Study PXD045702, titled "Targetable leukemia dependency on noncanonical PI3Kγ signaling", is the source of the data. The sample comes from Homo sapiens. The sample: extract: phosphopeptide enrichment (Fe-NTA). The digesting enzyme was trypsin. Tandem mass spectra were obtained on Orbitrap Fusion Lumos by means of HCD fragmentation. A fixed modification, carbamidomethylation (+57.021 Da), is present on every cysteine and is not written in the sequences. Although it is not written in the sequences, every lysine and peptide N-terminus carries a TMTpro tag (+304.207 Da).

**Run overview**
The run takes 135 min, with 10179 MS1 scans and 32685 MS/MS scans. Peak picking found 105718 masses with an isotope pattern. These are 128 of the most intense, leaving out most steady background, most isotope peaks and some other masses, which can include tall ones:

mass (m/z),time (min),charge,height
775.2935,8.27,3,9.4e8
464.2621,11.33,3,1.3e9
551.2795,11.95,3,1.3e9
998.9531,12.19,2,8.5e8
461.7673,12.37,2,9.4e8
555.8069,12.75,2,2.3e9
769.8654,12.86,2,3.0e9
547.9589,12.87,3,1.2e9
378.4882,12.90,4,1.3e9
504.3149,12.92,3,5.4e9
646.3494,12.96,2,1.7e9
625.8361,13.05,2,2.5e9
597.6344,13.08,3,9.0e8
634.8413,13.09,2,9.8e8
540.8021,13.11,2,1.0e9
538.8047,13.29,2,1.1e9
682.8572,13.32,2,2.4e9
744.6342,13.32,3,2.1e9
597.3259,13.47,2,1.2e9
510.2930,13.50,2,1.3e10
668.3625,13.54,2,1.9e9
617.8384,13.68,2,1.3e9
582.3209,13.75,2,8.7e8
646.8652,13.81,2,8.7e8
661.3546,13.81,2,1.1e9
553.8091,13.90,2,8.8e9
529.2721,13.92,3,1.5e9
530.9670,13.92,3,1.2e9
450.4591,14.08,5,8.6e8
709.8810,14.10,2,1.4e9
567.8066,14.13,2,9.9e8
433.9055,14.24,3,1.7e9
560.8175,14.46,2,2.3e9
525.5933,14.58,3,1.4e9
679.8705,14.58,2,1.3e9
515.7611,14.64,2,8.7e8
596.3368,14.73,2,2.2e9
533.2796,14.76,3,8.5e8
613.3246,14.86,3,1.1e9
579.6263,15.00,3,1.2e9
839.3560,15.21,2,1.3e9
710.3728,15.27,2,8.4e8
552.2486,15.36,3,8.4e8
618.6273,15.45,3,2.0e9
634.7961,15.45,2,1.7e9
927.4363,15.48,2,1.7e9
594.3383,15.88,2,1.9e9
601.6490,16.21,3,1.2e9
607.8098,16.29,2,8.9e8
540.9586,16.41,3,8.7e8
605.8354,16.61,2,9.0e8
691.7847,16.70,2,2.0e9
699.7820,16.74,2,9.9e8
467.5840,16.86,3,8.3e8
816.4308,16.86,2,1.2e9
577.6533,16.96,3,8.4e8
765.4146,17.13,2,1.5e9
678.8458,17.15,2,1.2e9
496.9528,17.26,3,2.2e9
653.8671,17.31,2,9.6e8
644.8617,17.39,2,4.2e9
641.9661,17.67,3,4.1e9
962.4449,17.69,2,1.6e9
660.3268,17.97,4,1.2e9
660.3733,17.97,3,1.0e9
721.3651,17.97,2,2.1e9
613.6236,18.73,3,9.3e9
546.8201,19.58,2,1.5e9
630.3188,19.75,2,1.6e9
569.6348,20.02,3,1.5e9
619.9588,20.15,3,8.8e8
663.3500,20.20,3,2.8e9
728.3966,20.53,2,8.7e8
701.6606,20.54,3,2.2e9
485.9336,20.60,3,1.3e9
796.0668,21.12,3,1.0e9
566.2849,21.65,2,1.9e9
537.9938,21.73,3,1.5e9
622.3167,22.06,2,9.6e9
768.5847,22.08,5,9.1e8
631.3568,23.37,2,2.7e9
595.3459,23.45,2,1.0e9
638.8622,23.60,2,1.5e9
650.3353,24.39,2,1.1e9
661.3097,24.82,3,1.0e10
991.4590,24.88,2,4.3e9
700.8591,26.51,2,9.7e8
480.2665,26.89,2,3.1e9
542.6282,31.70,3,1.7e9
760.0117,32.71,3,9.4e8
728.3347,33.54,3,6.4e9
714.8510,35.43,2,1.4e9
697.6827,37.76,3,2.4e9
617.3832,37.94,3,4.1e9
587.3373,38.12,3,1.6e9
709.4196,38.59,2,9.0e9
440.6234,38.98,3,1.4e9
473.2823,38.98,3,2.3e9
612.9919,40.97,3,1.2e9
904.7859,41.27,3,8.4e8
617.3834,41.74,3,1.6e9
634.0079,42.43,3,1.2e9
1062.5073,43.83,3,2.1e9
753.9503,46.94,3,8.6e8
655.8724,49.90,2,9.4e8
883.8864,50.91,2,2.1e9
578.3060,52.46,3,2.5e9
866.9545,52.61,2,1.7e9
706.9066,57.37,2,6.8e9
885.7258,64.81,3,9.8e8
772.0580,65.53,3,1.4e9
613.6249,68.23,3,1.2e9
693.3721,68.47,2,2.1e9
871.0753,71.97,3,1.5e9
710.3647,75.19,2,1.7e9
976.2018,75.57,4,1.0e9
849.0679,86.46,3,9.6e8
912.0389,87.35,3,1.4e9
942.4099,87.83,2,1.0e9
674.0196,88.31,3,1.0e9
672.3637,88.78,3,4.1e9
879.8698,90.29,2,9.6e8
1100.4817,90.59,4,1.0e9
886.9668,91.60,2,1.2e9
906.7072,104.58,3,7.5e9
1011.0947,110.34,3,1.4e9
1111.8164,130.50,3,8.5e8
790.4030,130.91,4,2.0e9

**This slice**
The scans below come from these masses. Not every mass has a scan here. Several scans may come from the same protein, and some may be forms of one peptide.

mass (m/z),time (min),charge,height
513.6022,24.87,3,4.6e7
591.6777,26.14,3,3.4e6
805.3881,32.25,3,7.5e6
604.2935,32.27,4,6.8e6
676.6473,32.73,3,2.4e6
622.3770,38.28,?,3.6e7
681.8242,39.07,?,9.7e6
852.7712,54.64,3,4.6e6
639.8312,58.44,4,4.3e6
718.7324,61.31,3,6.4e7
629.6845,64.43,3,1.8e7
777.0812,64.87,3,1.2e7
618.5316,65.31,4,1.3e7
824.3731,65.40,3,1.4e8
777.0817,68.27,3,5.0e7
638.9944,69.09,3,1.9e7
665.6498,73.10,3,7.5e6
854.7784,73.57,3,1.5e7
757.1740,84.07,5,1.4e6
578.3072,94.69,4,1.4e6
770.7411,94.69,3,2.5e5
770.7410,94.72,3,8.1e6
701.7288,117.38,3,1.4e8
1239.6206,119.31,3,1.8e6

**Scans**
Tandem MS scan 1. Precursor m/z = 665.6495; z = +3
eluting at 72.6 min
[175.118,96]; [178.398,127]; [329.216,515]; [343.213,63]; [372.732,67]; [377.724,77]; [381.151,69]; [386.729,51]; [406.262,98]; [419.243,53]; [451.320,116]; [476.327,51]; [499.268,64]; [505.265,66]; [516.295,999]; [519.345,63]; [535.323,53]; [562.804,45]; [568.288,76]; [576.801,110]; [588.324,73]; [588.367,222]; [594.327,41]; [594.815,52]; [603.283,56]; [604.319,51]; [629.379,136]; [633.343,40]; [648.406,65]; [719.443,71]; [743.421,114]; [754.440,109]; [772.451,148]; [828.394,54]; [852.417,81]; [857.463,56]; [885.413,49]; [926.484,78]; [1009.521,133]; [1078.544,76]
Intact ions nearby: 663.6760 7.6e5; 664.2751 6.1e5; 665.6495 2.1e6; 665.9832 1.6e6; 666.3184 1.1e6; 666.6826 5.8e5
Match: TIS(ph)PSTS(ph)NNIPLMR [0.95]
Interpreted peaks:
175.12: y1
406.26: b1
419.24: y3
499.27: y4-NH3
516.30: y4
519.35: b2
588.37: b3-H3PO4
629.38: y5
743.42: y6
772.45: b5-H3PO4
852.42: b5-H2O
857.46: y7
926.48: y8-H3PO4

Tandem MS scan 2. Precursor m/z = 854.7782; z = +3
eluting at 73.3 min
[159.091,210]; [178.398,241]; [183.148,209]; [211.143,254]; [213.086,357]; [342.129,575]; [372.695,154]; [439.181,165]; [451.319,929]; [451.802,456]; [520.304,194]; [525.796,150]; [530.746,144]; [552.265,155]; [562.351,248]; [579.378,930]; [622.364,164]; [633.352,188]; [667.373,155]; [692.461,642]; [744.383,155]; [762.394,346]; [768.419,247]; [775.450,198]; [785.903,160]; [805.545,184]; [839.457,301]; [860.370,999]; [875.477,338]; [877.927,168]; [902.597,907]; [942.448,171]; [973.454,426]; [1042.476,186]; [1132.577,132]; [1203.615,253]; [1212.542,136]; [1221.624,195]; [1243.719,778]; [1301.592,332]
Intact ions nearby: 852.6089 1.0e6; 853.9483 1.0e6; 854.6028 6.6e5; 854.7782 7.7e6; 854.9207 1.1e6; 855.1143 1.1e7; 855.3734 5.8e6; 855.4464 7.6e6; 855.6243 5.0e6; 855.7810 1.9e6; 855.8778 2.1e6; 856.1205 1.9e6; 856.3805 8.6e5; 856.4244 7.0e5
Match: TSS(ph)AELSTSAPDEPLLQK [0.50] or TS(ph)SAELSTSAPDEPLLQK [0.40] or T(ph)SSAELSTSAPDEPLLQK [0.10]
Positional isomers that this scan does not fully resolve.
Interpreted peaks (first sequence):
183.15: internal PL-CO
211.14: internal PL
213.09: internal PD
342.13: internal PDE
439.18: internal PDEP
451.32: y1
451.80: y5²⁺
552.27: internal PDEPL
562.35: y2-NH3
579.38: y2
622.36: y8²⁺
633.35: b4-H3PO4
692.46: y3
762.39: b5-H3PO4
805.55: y4
860.37: b5
875.48: b6-H3PO4
902.60: y5
973.45: b6
1042.48: b7-H2O
1221.62: b10-H3PO4
1243.72: y8
1301.59: b10-H2O

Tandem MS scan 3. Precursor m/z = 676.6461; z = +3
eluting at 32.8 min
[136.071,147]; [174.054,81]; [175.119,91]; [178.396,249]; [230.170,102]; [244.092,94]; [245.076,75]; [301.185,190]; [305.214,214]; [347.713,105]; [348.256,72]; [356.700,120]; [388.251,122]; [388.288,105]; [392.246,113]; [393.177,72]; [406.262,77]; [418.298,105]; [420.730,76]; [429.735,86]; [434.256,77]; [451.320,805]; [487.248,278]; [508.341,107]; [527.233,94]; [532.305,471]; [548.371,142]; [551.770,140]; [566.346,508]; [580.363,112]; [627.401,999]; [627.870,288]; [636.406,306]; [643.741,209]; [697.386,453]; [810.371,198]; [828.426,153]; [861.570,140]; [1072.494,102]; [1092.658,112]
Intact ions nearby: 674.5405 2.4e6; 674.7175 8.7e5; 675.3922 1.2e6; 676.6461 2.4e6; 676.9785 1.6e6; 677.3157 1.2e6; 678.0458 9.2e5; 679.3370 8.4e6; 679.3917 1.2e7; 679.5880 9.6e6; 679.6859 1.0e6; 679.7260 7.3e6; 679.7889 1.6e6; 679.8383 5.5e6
Match: SGT(ph)PTQDEMMDK [0.98]
Interpreted peaks:
305.21: whole tag
392.25: b1
451.32: y1
532.31: b3-H3PO4
566.35: y2
697.39: y3
810.37: b5-H2O
828.43: y4
1072.49: y6

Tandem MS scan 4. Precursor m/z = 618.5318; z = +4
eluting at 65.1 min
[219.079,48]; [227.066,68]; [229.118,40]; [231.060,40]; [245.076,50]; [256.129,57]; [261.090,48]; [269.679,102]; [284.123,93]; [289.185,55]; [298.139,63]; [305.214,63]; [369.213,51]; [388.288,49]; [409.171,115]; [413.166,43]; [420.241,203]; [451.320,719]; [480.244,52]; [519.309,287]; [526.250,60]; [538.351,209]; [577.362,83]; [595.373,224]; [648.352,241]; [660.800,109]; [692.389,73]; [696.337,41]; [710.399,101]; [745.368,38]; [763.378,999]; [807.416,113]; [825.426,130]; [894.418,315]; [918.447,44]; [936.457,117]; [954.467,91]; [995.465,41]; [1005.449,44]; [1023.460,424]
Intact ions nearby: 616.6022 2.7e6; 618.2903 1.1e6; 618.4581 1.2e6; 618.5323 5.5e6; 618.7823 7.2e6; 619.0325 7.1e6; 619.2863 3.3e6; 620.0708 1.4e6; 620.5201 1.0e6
Match: DVEDMELS(ph)DVEDDGSK [0.99]
Interpreted peaks:
227.07: internal ED-H2O
229.12: internal VE
231.06: internal DD
245.08: internal ED
261.09: internal ME
269.68: y2²⁺
289.19: y3-H2O²⁺
305.21: whole tag
420.24: b1
451.32: y1
519.31: b2
538.35: y2
577.36: y3-H2O
595.37: y3
648.35: b3
692.39: y4-H2O
710.40: y4
745.37: b4-H2O
763.38: b4
807.42: y5-H2O
825.43: y5
894.42: b5
936.46: y6-H2O
954.47: y6
995.47: a6
1005.45: b6-H2O
1023.46: b6

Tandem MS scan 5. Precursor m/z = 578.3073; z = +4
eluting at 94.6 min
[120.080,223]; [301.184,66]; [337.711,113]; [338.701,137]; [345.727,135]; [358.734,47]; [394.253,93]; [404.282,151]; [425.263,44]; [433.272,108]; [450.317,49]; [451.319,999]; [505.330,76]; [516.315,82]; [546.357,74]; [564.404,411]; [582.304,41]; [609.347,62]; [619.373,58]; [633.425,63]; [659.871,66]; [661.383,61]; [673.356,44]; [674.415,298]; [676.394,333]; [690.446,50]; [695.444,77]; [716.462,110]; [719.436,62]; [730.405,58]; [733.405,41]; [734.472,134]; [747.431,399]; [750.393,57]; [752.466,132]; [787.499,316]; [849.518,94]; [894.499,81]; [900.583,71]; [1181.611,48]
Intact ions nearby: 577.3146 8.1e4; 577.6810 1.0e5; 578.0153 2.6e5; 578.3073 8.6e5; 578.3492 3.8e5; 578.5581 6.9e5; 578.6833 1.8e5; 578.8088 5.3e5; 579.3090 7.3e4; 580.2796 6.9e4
Match: VTNGAFTGEIS(ph)PGMIK [0.99]
Interpreted peaks:
120.08: imm. F
404.28: b1
425.26: y5²⁺
451.32: y1
505.33: b2
516.32: y7-H3PO4²⁺
564.40: y2
609.35: y9-H3PO4²⁺
619.37: b3
659.87: y10-H3PO4²⁺
676.39: b4
695.44: y3
719.44: a5
730.41: b5-NH3
733.41: y11-H3PO4²⁺
747.43: b5
752.47: y4
849.52: y5
894.50: b6
1181.61: b9

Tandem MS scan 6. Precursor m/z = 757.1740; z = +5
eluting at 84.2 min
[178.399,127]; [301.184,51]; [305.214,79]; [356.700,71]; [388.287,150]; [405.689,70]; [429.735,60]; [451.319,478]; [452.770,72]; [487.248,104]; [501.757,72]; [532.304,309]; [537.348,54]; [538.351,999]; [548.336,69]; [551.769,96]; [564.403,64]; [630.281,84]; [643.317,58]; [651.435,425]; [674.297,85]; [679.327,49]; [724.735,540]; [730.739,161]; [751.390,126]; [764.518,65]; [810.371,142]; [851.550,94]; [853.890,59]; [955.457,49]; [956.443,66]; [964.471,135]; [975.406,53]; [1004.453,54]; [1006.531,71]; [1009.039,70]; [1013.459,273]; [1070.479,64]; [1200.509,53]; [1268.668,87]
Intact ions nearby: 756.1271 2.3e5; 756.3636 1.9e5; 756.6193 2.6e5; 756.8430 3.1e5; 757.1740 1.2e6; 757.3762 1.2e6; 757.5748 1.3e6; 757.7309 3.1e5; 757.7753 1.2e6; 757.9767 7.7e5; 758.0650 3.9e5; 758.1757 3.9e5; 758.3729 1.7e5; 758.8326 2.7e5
Match: SGT(ph)PTQDEMM(ox)DKPTSSSVDTMSLLSK [0.40] or SGT(ph)PTQDEM(ox)MDKPTSSSVDTMSLLSK [0.35] or S(ph)GTPTQDEM(ox)MDKPTSSSVDTMSLLSK [0.10]
Positional isomers that this scan does not fully resolve.
Interpreted peaks (first sequence):
305.21: whole tag
451.32: y1
532.30: b3-H3PO4
538.35: y2
548.34: internal DK
630.28: b3
651.44: y3
764.52: y4
810.37: b5-H2O
851.55: y5
956.44: b6
964.47: b12-H3PO4²⁺
1004.45: b12-H2O²⁺
1013.46: b12²⁺
1200.51: b8

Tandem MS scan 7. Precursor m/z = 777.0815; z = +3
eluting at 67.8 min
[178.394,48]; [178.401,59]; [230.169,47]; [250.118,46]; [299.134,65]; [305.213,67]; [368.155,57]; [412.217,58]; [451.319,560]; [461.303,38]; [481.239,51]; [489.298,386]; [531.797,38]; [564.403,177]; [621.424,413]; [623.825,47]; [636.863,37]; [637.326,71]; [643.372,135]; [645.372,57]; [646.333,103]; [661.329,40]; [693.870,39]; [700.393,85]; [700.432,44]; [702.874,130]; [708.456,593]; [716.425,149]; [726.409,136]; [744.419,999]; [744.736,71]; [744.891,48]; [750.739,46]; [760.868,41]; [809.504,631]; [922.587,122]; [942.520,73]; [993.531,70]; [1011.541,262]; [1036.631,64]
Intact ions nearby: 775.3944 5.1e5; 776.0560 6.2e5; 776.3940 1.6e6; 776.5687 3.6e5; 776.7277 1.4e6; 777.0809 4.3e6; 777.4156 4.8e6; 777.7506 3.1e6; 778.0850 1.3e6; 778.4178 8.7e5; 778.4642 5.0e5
Match: PSPGTPTS(ph)PSNLTSGLK [0.95]
Interpreted peaks:
299.13: internal PSN
305.21: whole tag
412.22: internal PSNL
451.32: y1
461.30: a2
489.30: b2
564.40: y2
621.42: y3
643.37: b4
645.37: y10-H3PO4²⁺
708.46: y4
716.43: a5
726.41: b5-H2O
744.42: b5
744.89: y11²⁺
809.50: y5
922.59: y6
942.52: b7
1011.54: b8-H3PO4
1036.63: y7

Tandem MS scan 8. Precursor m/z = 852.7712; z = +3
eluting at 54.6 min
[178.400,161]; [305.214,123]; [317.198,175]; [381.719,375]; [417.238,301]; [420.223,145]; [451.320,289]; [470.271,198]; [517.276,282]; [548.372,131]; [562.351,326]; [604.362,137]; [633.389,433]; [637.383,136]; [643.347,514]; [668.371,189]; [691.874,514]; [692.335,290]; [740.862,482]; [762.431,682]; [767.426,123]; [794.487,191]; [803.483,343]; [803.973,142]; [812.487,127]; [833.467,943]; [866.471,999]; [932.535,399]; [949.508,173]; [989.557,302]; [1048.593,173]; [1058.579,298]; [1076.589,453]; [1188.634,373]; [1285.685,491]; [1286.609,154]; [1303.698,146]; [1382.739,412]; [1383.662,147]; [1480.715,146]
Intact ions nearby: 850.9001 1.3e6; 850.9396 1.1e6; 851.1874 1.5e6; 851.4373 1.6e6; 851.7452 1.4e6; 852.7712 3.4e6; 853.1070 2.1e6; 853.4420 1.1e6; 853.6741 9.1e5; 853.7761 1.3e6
Match: GSLAEAVGSPPPAAT(ph)PTPTPPTR [0.98]
Interpreted peaks:
305.21: whole tag
470.27: y4
562.35: b3
633.39: b4
643.35: y13-H3PO4²⁺
668.37: y6
691.87: y14-H3PO4²⁺
692.34: y13²⁺
740.86: y14²⁺
762.43: b5
833.47: b6
866.47: y8
932.54: b7
949.51: y9-H3PO4
989.56: b8
1048.59: a9
1058.58: b9-H2O
1076.59: b9
1188.63: y12-H3PO4
1285.69: y13-H3PO4
1286.61: y12
1382.74: y14-H3PO4
1383.66: y13
1480.72: y14

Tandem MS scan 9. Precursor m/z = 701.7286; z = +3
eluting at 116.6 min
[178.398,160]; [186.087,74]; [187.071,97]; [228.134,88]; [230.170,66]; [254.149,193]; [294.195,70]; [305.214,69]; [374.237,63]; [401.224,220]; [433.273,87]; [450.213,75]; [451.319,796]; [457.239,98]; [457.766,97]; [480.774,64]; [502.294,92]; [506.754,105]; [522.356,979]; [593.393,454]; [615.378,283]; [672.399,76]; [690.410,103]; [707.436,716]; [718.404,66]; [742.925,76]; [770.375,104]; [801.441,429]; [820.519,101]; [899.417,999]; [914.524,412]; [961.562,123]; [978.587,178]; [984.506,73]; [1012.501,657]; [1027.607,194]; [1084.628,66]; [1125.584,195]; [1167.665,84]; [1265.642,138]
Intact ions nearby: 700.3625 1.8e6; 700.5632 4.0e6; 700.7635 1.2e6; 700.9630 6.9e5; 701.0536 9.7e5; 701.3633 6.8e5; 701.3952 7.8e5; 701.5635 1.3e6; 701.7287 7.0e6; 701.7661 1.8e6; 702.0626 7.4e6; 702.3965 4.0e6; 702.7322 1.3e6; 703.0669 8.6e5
Match: QS(ph)LGELIGTLNAAK [0.99]
Interpreted peaks:
186.09: internal NA
187.07: internal GE
228.13: internal LN
305.21: whole tag
433.27: b1
451.32: y1
502.29: b2-H3PO4
522.36: y2
593.39: y3
615.38: b3-H3PO4
672.40: b4-H3PO4
690.41: y4-NH3
707.44: y4
770.38: b4
801.44: b5-H3PO4
820.52: y5
899.42: b5
914.52: b6-H3PO4
961.56: y7-NH3
978.59: y7
984.51: a6
1012.50: b6
1027.61: b7-H3PO4
1084.63: b8-H3PO4
1125.58: b7
1265.64: b9-H2O

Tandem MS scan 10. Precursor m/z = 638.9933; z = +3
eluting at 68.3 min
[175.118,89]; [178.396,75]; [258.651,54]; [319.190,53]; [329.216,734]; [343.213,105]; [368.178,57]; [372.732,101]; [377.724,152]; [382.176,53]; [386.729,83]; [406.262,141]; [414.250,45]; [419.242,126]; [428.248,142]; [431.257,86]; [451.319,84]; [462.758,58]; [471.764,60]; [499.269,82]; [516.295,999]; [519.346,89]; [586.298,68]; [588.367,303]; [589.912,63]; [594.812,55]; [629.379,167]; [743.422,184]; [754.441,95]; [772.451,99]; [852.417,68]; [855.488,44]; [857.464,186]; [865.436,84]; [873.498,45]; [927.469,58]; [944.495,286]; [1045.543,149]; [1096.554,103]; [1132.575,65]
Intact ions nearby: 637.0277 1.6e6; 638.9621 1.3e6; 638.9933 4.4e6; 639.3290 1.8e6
Compared with scan 1, the neutral mass is about 79.97 Da lighter. Recurring here: scan 1's b1, b2, y1, y3, y4, y5, y6 and y7.
Match: TIS(ph)PSTSNNIPLMR [0.99]
Interpreted peaks:
175.12: y1
258.65: y4²⁺
406.26: b1
419.24: y3
499.27: y4-NH3
516.30: y4
519.35: b2
588.37: b3-H3PO4
629.38: y5
743.42: y6
772.45: b5-H3PO4
852.42: b5-H2O
857.46: y7
873.50: b6-H3PO4
927.47: y8-NH3
944.50: y8
1045.54: y9
1132.58: y10

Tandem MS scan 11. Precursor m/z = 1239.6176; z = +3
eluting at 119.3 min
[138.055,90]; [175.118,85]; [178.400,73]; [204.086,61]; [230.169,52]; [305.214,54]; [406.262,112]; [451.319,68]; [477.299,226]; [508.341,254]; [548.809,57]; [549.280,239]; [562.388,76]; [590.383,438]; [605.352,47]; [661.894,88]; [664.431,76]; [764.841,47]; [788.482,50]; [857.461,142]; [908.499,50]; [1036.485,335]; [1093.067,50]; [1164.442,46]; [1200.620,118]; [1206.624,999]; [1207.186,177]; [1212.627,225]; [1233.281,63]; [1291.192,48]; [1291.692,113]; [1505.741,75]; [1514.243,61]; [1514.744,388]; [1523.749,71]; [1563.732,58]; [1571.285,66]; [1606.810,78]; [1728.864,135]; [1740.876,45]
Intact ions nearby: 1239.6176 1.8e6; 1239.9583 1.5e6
Match: TALPTSGSSAGELELLAGEVPARS(ph)PGAFDMSGVR with an M+2 precursor [0.20] or TALPTS(ph)GSSAGELELLAGEVPARSPGAFDMSGVR with an M+2 precursor [0.20] or TALPTSGS(ph)SAGELELLAGEVPARSPGAFDMSGVR with an M+2 precursor [0.10] or TALPTSGSS(ph)AGELELLAGEVPARSPGAFDMSGVR with an M+2 precursor [0.05] or another sequence or form [0.45]
Positional isomers that this scan does not fully resolve.
Interpreted peaks (first sequence):
175.12: y1
305.21: whole tag
406.26: b1
477.30: b2
549.28: y5
562.39: a3
590.38: b3
788.48: b5
1036.49: y10
1233.28: p-NH3³⁺
1291.19: b24-H3PO4²⁺
1291.69: b24-H3PO4²⁺ isotope
1514.24: y31-H3PO4²⁺
1514.74: y31-H3PO4²⁺ isotope

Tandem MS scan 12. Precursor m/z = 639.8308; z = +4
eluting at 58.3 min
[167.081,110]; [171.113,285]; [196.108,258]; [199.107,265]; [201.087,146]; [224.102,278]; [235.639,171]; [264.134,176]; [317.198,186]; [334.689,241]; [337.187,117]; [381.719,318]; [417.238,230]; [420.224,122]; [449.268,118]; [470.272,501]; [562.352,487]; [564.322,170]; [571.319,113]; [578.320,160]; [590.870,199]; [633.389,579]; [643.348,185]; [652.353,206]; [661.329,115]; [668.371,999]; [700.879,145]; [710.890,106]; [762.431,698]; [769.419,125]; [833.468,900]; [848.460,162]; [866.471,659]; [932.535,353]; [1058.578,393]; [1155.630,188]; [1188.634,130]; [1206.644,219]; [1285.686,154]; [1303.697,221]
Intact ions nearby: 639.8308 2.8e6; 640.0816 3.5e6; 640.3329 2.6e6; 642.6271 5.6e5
Same neutral mass as scan 8, at another charge, but 4 min later. A modification may sit on another residue here, which would move the fragments between the two sites. Recurring here: that scan's b3, b4, b5, b6, b7, y4, y6 and y8.
Match: GSLAEAVGS(ph)PPPAATPTPTPPTR [0.99]
Interpreted peaks:
171.11: internal AV
199.11: internal TP
201.09: internal AE
235.64: y4²⁺
334.69: y6²⁺
337.19: internal PPAA
449.27: b2
470.27: y4
562.35: b3
571.32: y5
633.39: b4
643.35: y13-H2O²⁺
652.35: y13²⁺
668.37: y6
700.88: y14²⁺
762.43: b5
769.42: y7
833.47: b6
848.46: y8-H2O
866.47: y8
932.54: b7
1058.58: b9-H3PO4
1155.63: b10-H3PO4
1188.63: y12-H2O
1206.64: y12
1285.69: y13-H2O
1303.70: y13

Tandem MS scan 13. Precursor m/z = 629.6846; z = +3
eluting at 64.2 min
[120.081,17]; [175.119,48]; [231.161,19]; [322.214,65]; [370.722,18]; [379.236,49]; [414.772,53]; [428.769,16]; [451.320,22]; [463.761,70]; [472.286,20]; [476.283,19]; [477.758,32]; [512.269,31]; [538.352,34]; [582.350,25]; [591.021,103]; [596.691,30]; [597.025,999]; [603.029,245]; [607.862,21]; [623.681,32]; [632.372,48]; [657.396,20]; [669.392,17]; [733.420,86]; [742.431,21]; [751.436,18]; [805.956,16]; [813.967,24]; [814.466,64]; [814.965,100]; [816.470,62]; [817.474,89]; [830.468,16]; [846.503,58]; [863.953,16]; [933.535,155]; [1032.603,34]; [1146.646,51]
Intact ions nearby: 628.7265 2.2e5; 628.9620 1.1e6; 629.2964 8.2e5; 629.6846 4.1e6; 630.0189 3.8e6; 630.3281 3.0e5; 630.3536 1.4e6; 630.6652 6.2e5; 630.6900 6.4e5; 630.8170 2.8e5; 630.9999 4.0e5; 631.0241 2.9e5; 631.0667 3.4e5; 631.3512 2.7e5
Match: RLS(ph)NVSLTGVSTIR [0.99]
Interpreted peaks:
175.12: y1
231.16: b1²⁺
322.21: b3-H3PO4²⁺
379.24: b4-H3PO4²⁺
428.77: b5-H3PO4²⁺
472.29: b6-H3PO4²⁺
476.28: y4
477.76: b5²⁺
512.27: b6-H2O²⁺
597.03: p-H3PO4³⁺
607.86: b9-H3PO4²⁺
623.68: p-H2O³⁺
632.37: y6
657.40: b10-H3PO4²⁺
733.42: y7
751.44: b12-H3PO4²⁺
846.50: y8
933.54: y9
1032.60: y10
1146.65: y11

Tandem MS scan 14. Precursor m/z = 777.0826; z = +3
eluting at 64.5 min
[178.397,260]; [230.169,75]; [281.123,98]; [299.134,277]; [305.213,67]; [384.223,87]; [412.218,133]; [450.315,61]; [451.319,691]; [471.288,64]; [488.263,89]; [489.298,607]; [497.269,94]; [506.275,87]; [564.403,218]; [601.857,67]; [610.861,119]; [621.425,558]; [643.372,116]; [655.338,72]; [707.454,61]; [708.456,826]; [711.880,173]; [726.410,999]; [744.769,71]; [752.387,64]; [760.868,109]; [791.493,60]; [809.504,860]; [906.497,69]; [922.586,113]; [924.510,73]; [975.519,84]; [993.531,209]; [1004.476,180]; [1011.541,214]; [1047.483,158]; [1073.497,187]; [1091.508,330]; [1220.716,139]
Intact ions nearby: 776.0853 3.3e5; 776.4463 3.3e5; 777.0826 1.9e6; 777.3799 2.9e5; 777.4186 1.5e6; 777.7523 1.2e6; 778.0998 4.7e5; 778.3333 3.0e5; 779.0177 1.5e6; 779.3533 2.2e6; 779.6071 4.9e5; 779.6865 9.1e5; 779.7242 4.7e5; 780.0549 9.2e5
The same precursor as scan 7, but 3 min earlier. A modification may sit on another residue here, which would move the fragments between the two sites. The peaks in common include that scan's b2, b4, y1, y2, y3, y4, y5 and y6.
Match: PSPGT(ph)PTSPSNLTSGLK [0.98]
Interpreted peaks:
281.12: internal PSN-H2O
299.13: internal PSN
305.21: whole tag
412.22: internal PSNL
451.32: y1
471.29: b2-H2O
489.30: b2
564.40: y2
601.86: y9-H2O²⁺
610.86: y9²⁺
621.43: y3
643.37: b4
708.46: y4
726.41: b5-H3PO4
791.49: y5-H2O
809.50: y5
922.59: y6
924.51: b7-H3PO4
1004.48: b7-H2O
1011.54: b8-H3PO4
1091.51: b8-H2O
1220.72: y9

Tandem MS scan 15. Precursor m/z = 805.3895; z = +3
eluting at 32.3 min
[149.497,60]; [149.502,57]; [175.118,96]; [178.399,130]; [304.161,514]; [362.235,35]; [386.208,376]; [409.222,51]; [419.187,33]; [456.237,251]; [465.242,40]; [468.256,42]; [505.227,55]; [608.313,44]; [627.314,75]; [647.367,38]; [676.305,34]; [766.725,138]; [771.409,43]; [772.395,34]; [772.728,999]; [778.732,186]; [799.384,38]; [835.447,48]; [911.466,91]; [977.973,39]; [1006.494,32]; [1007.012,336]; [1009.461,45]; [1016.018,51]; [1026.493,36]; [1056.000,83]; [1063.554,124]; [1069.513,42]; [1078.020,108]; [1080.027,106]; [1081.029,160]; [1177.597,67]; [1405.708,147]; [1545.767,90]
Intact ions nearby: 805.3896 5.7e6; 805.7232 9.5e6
Match: GPTSTSIDNIDGT(ph)PVRDER [0.99]
Interpreted peaks:
175.12: y1
304.16: y2
362.24: b1
386.21: y6²⁺
419.19: y3
456.24: y8-H3PO4²⁺
468.26: internal PVRD
505.23: y8²⁺
627.31: y11-H3PO4²⁺
647.37: b4
676.31: y11²⁺
771.41: y6
772.73: p-H3PO4³⁺
799.38: p-H2O³⁺
835.45: b6
911.47: y8-H3PO4
977.97: y18-H3PO4²⁺
1007.01: b17-H3PO4²⁺
1026.49: y9-H3PO4
1056.00: b17²⁺
1063.55: b8
1177.60: b9
1405.71: b11
1545.77: b13-H3PO4

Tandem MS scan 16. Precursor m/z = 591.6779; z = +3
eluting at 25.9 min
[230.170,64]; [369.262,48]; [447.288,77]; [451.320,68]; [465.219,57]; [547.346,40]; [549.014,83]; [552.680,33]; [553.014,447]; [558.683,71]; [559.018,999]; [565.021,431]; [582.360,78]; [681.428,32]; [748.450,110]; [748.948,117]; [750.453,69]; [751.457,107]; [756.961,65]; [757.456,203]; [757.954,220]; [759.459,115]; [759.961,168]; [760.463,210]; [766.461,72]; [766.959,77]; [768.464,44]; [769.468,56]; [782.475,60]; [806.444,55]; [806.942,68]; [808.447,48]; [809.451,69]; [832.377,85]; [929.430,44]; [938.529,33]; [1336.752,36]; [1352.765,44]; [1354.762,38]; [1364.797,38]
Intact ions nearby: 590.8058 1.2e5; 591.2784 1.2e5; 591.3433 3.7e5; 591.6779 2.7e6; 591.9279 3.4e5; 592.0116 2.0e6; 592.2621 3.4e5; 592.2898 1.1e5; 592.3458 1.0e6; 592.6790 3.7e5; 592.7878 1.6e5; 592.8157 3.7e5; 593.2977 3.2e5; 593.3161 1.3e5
Match: KSS(ph)TVMK [0.80] or KS(ph)STVMK [0.15]
Positional isomers that this scan does not fully resolve.
Interpreted peaks (first sequence):
369.26: b1²⁺
447.29: b3-H3PO4²⁺
451.32: y1
547.35: b5-H3PO4²⁺
559.02: p-H3PO4³⁺
582.36: y2
681.43: y3
782.48: y4
938.53: y6-H3PO4

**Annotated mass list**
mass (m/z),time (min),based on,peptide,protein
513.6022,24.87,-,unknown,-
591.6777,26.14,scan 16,KSS(ph)TVMK (site uncertain),PRKD1
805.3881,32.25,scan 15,GPTSTSIDNIDGT(ph)PVRDER,RPRD2
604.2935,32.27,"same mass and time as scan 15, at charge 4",GPTSTSIDNIDGT(ph)PVRDER,RPRD2
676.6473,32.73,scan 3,SGT(ph)PTQDEMMDK,RPRD2
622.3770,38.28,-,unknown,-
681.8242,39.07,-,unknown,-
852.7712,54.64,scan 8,GSLAEAVGSPPPAAT(ph)PTPTPPTR,EPN1
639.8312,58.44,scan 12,GSLAEAVGS(ph)PPPAATPTPTPPTR,EPN1
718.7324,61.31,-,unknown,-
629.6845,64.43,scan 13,RLS(ph)NVSLTGVSTIR,PRKD1
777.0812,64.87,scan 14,PSPGT(ph)PTSPSNLTSGLK,RPRD2
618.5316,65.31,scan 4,DVEDMELS(ph)DVEDDGSK,RPRD2
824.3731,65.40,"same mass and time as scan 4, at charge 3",DVEDMELS(ph)DVEDDGSK,RPRD2
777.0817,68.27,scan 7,PSPGTPTS(ph)PSNLTSGLK,RPRD2
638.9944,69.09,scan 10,TIS(ph)PSTSNNIPLMR,PRKD1 (or a close relative)
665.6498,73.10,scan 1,TIS(ph)PSTS(ph)NNIPLMR,PRKD1 (or a close relative)
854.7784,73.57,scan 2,TSS(ph)AELSTSAPDEPLLQK (site uncertain),PRKD1
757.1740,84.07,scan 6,SGT(ph)PTQDEMM(ox)DKPTSSSVDTMSLLSK (site uncertain),RPRD2
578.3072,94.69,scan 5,VTNGAFTGEIS(ph)PGMIK,TPI1
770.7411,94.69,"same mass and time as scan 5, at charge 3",VTNGAFTGEIS(ph)PGMIK,TPI1
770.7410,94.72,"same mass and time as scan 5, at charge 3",VTNGAFTGEIS(ph)PGMIK,TPI1
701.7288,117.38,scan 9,QS(ph)LGELIGTLNAAK,TPI1
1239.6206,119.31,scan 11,TALPTSGSSAGELELLAGEVPARS(ph)PGAFDMSGVR with an M+2 precursor (only a guess),"EPN1, if the peptide is right"

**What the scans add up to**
- Scans 1, 2, 10, 13 and 16: 4 peptides of Serine/threonine-protein kinase D1 (PRKD1, Q15139). These scans cover residues 203-234, 395-408 and 419-425 of its 912 residues. 1 of the peptides could also come from a close relative.
- Scans 3, 4, 6, 7, 14 and 15: 5 peptides of Regulation of nuclear pre-mRNA domain-containing protein 2 (RPRD2, Q5VT52). These scans cover residues 367-382, 478-494 and 711-755 of its 1461 residues.
- Scans 5 and 9: 2 peptides of Triosephosphate isomerase (TPI1, P60174). These scans cover residues 20-33 and 70-85 of its 249 residues.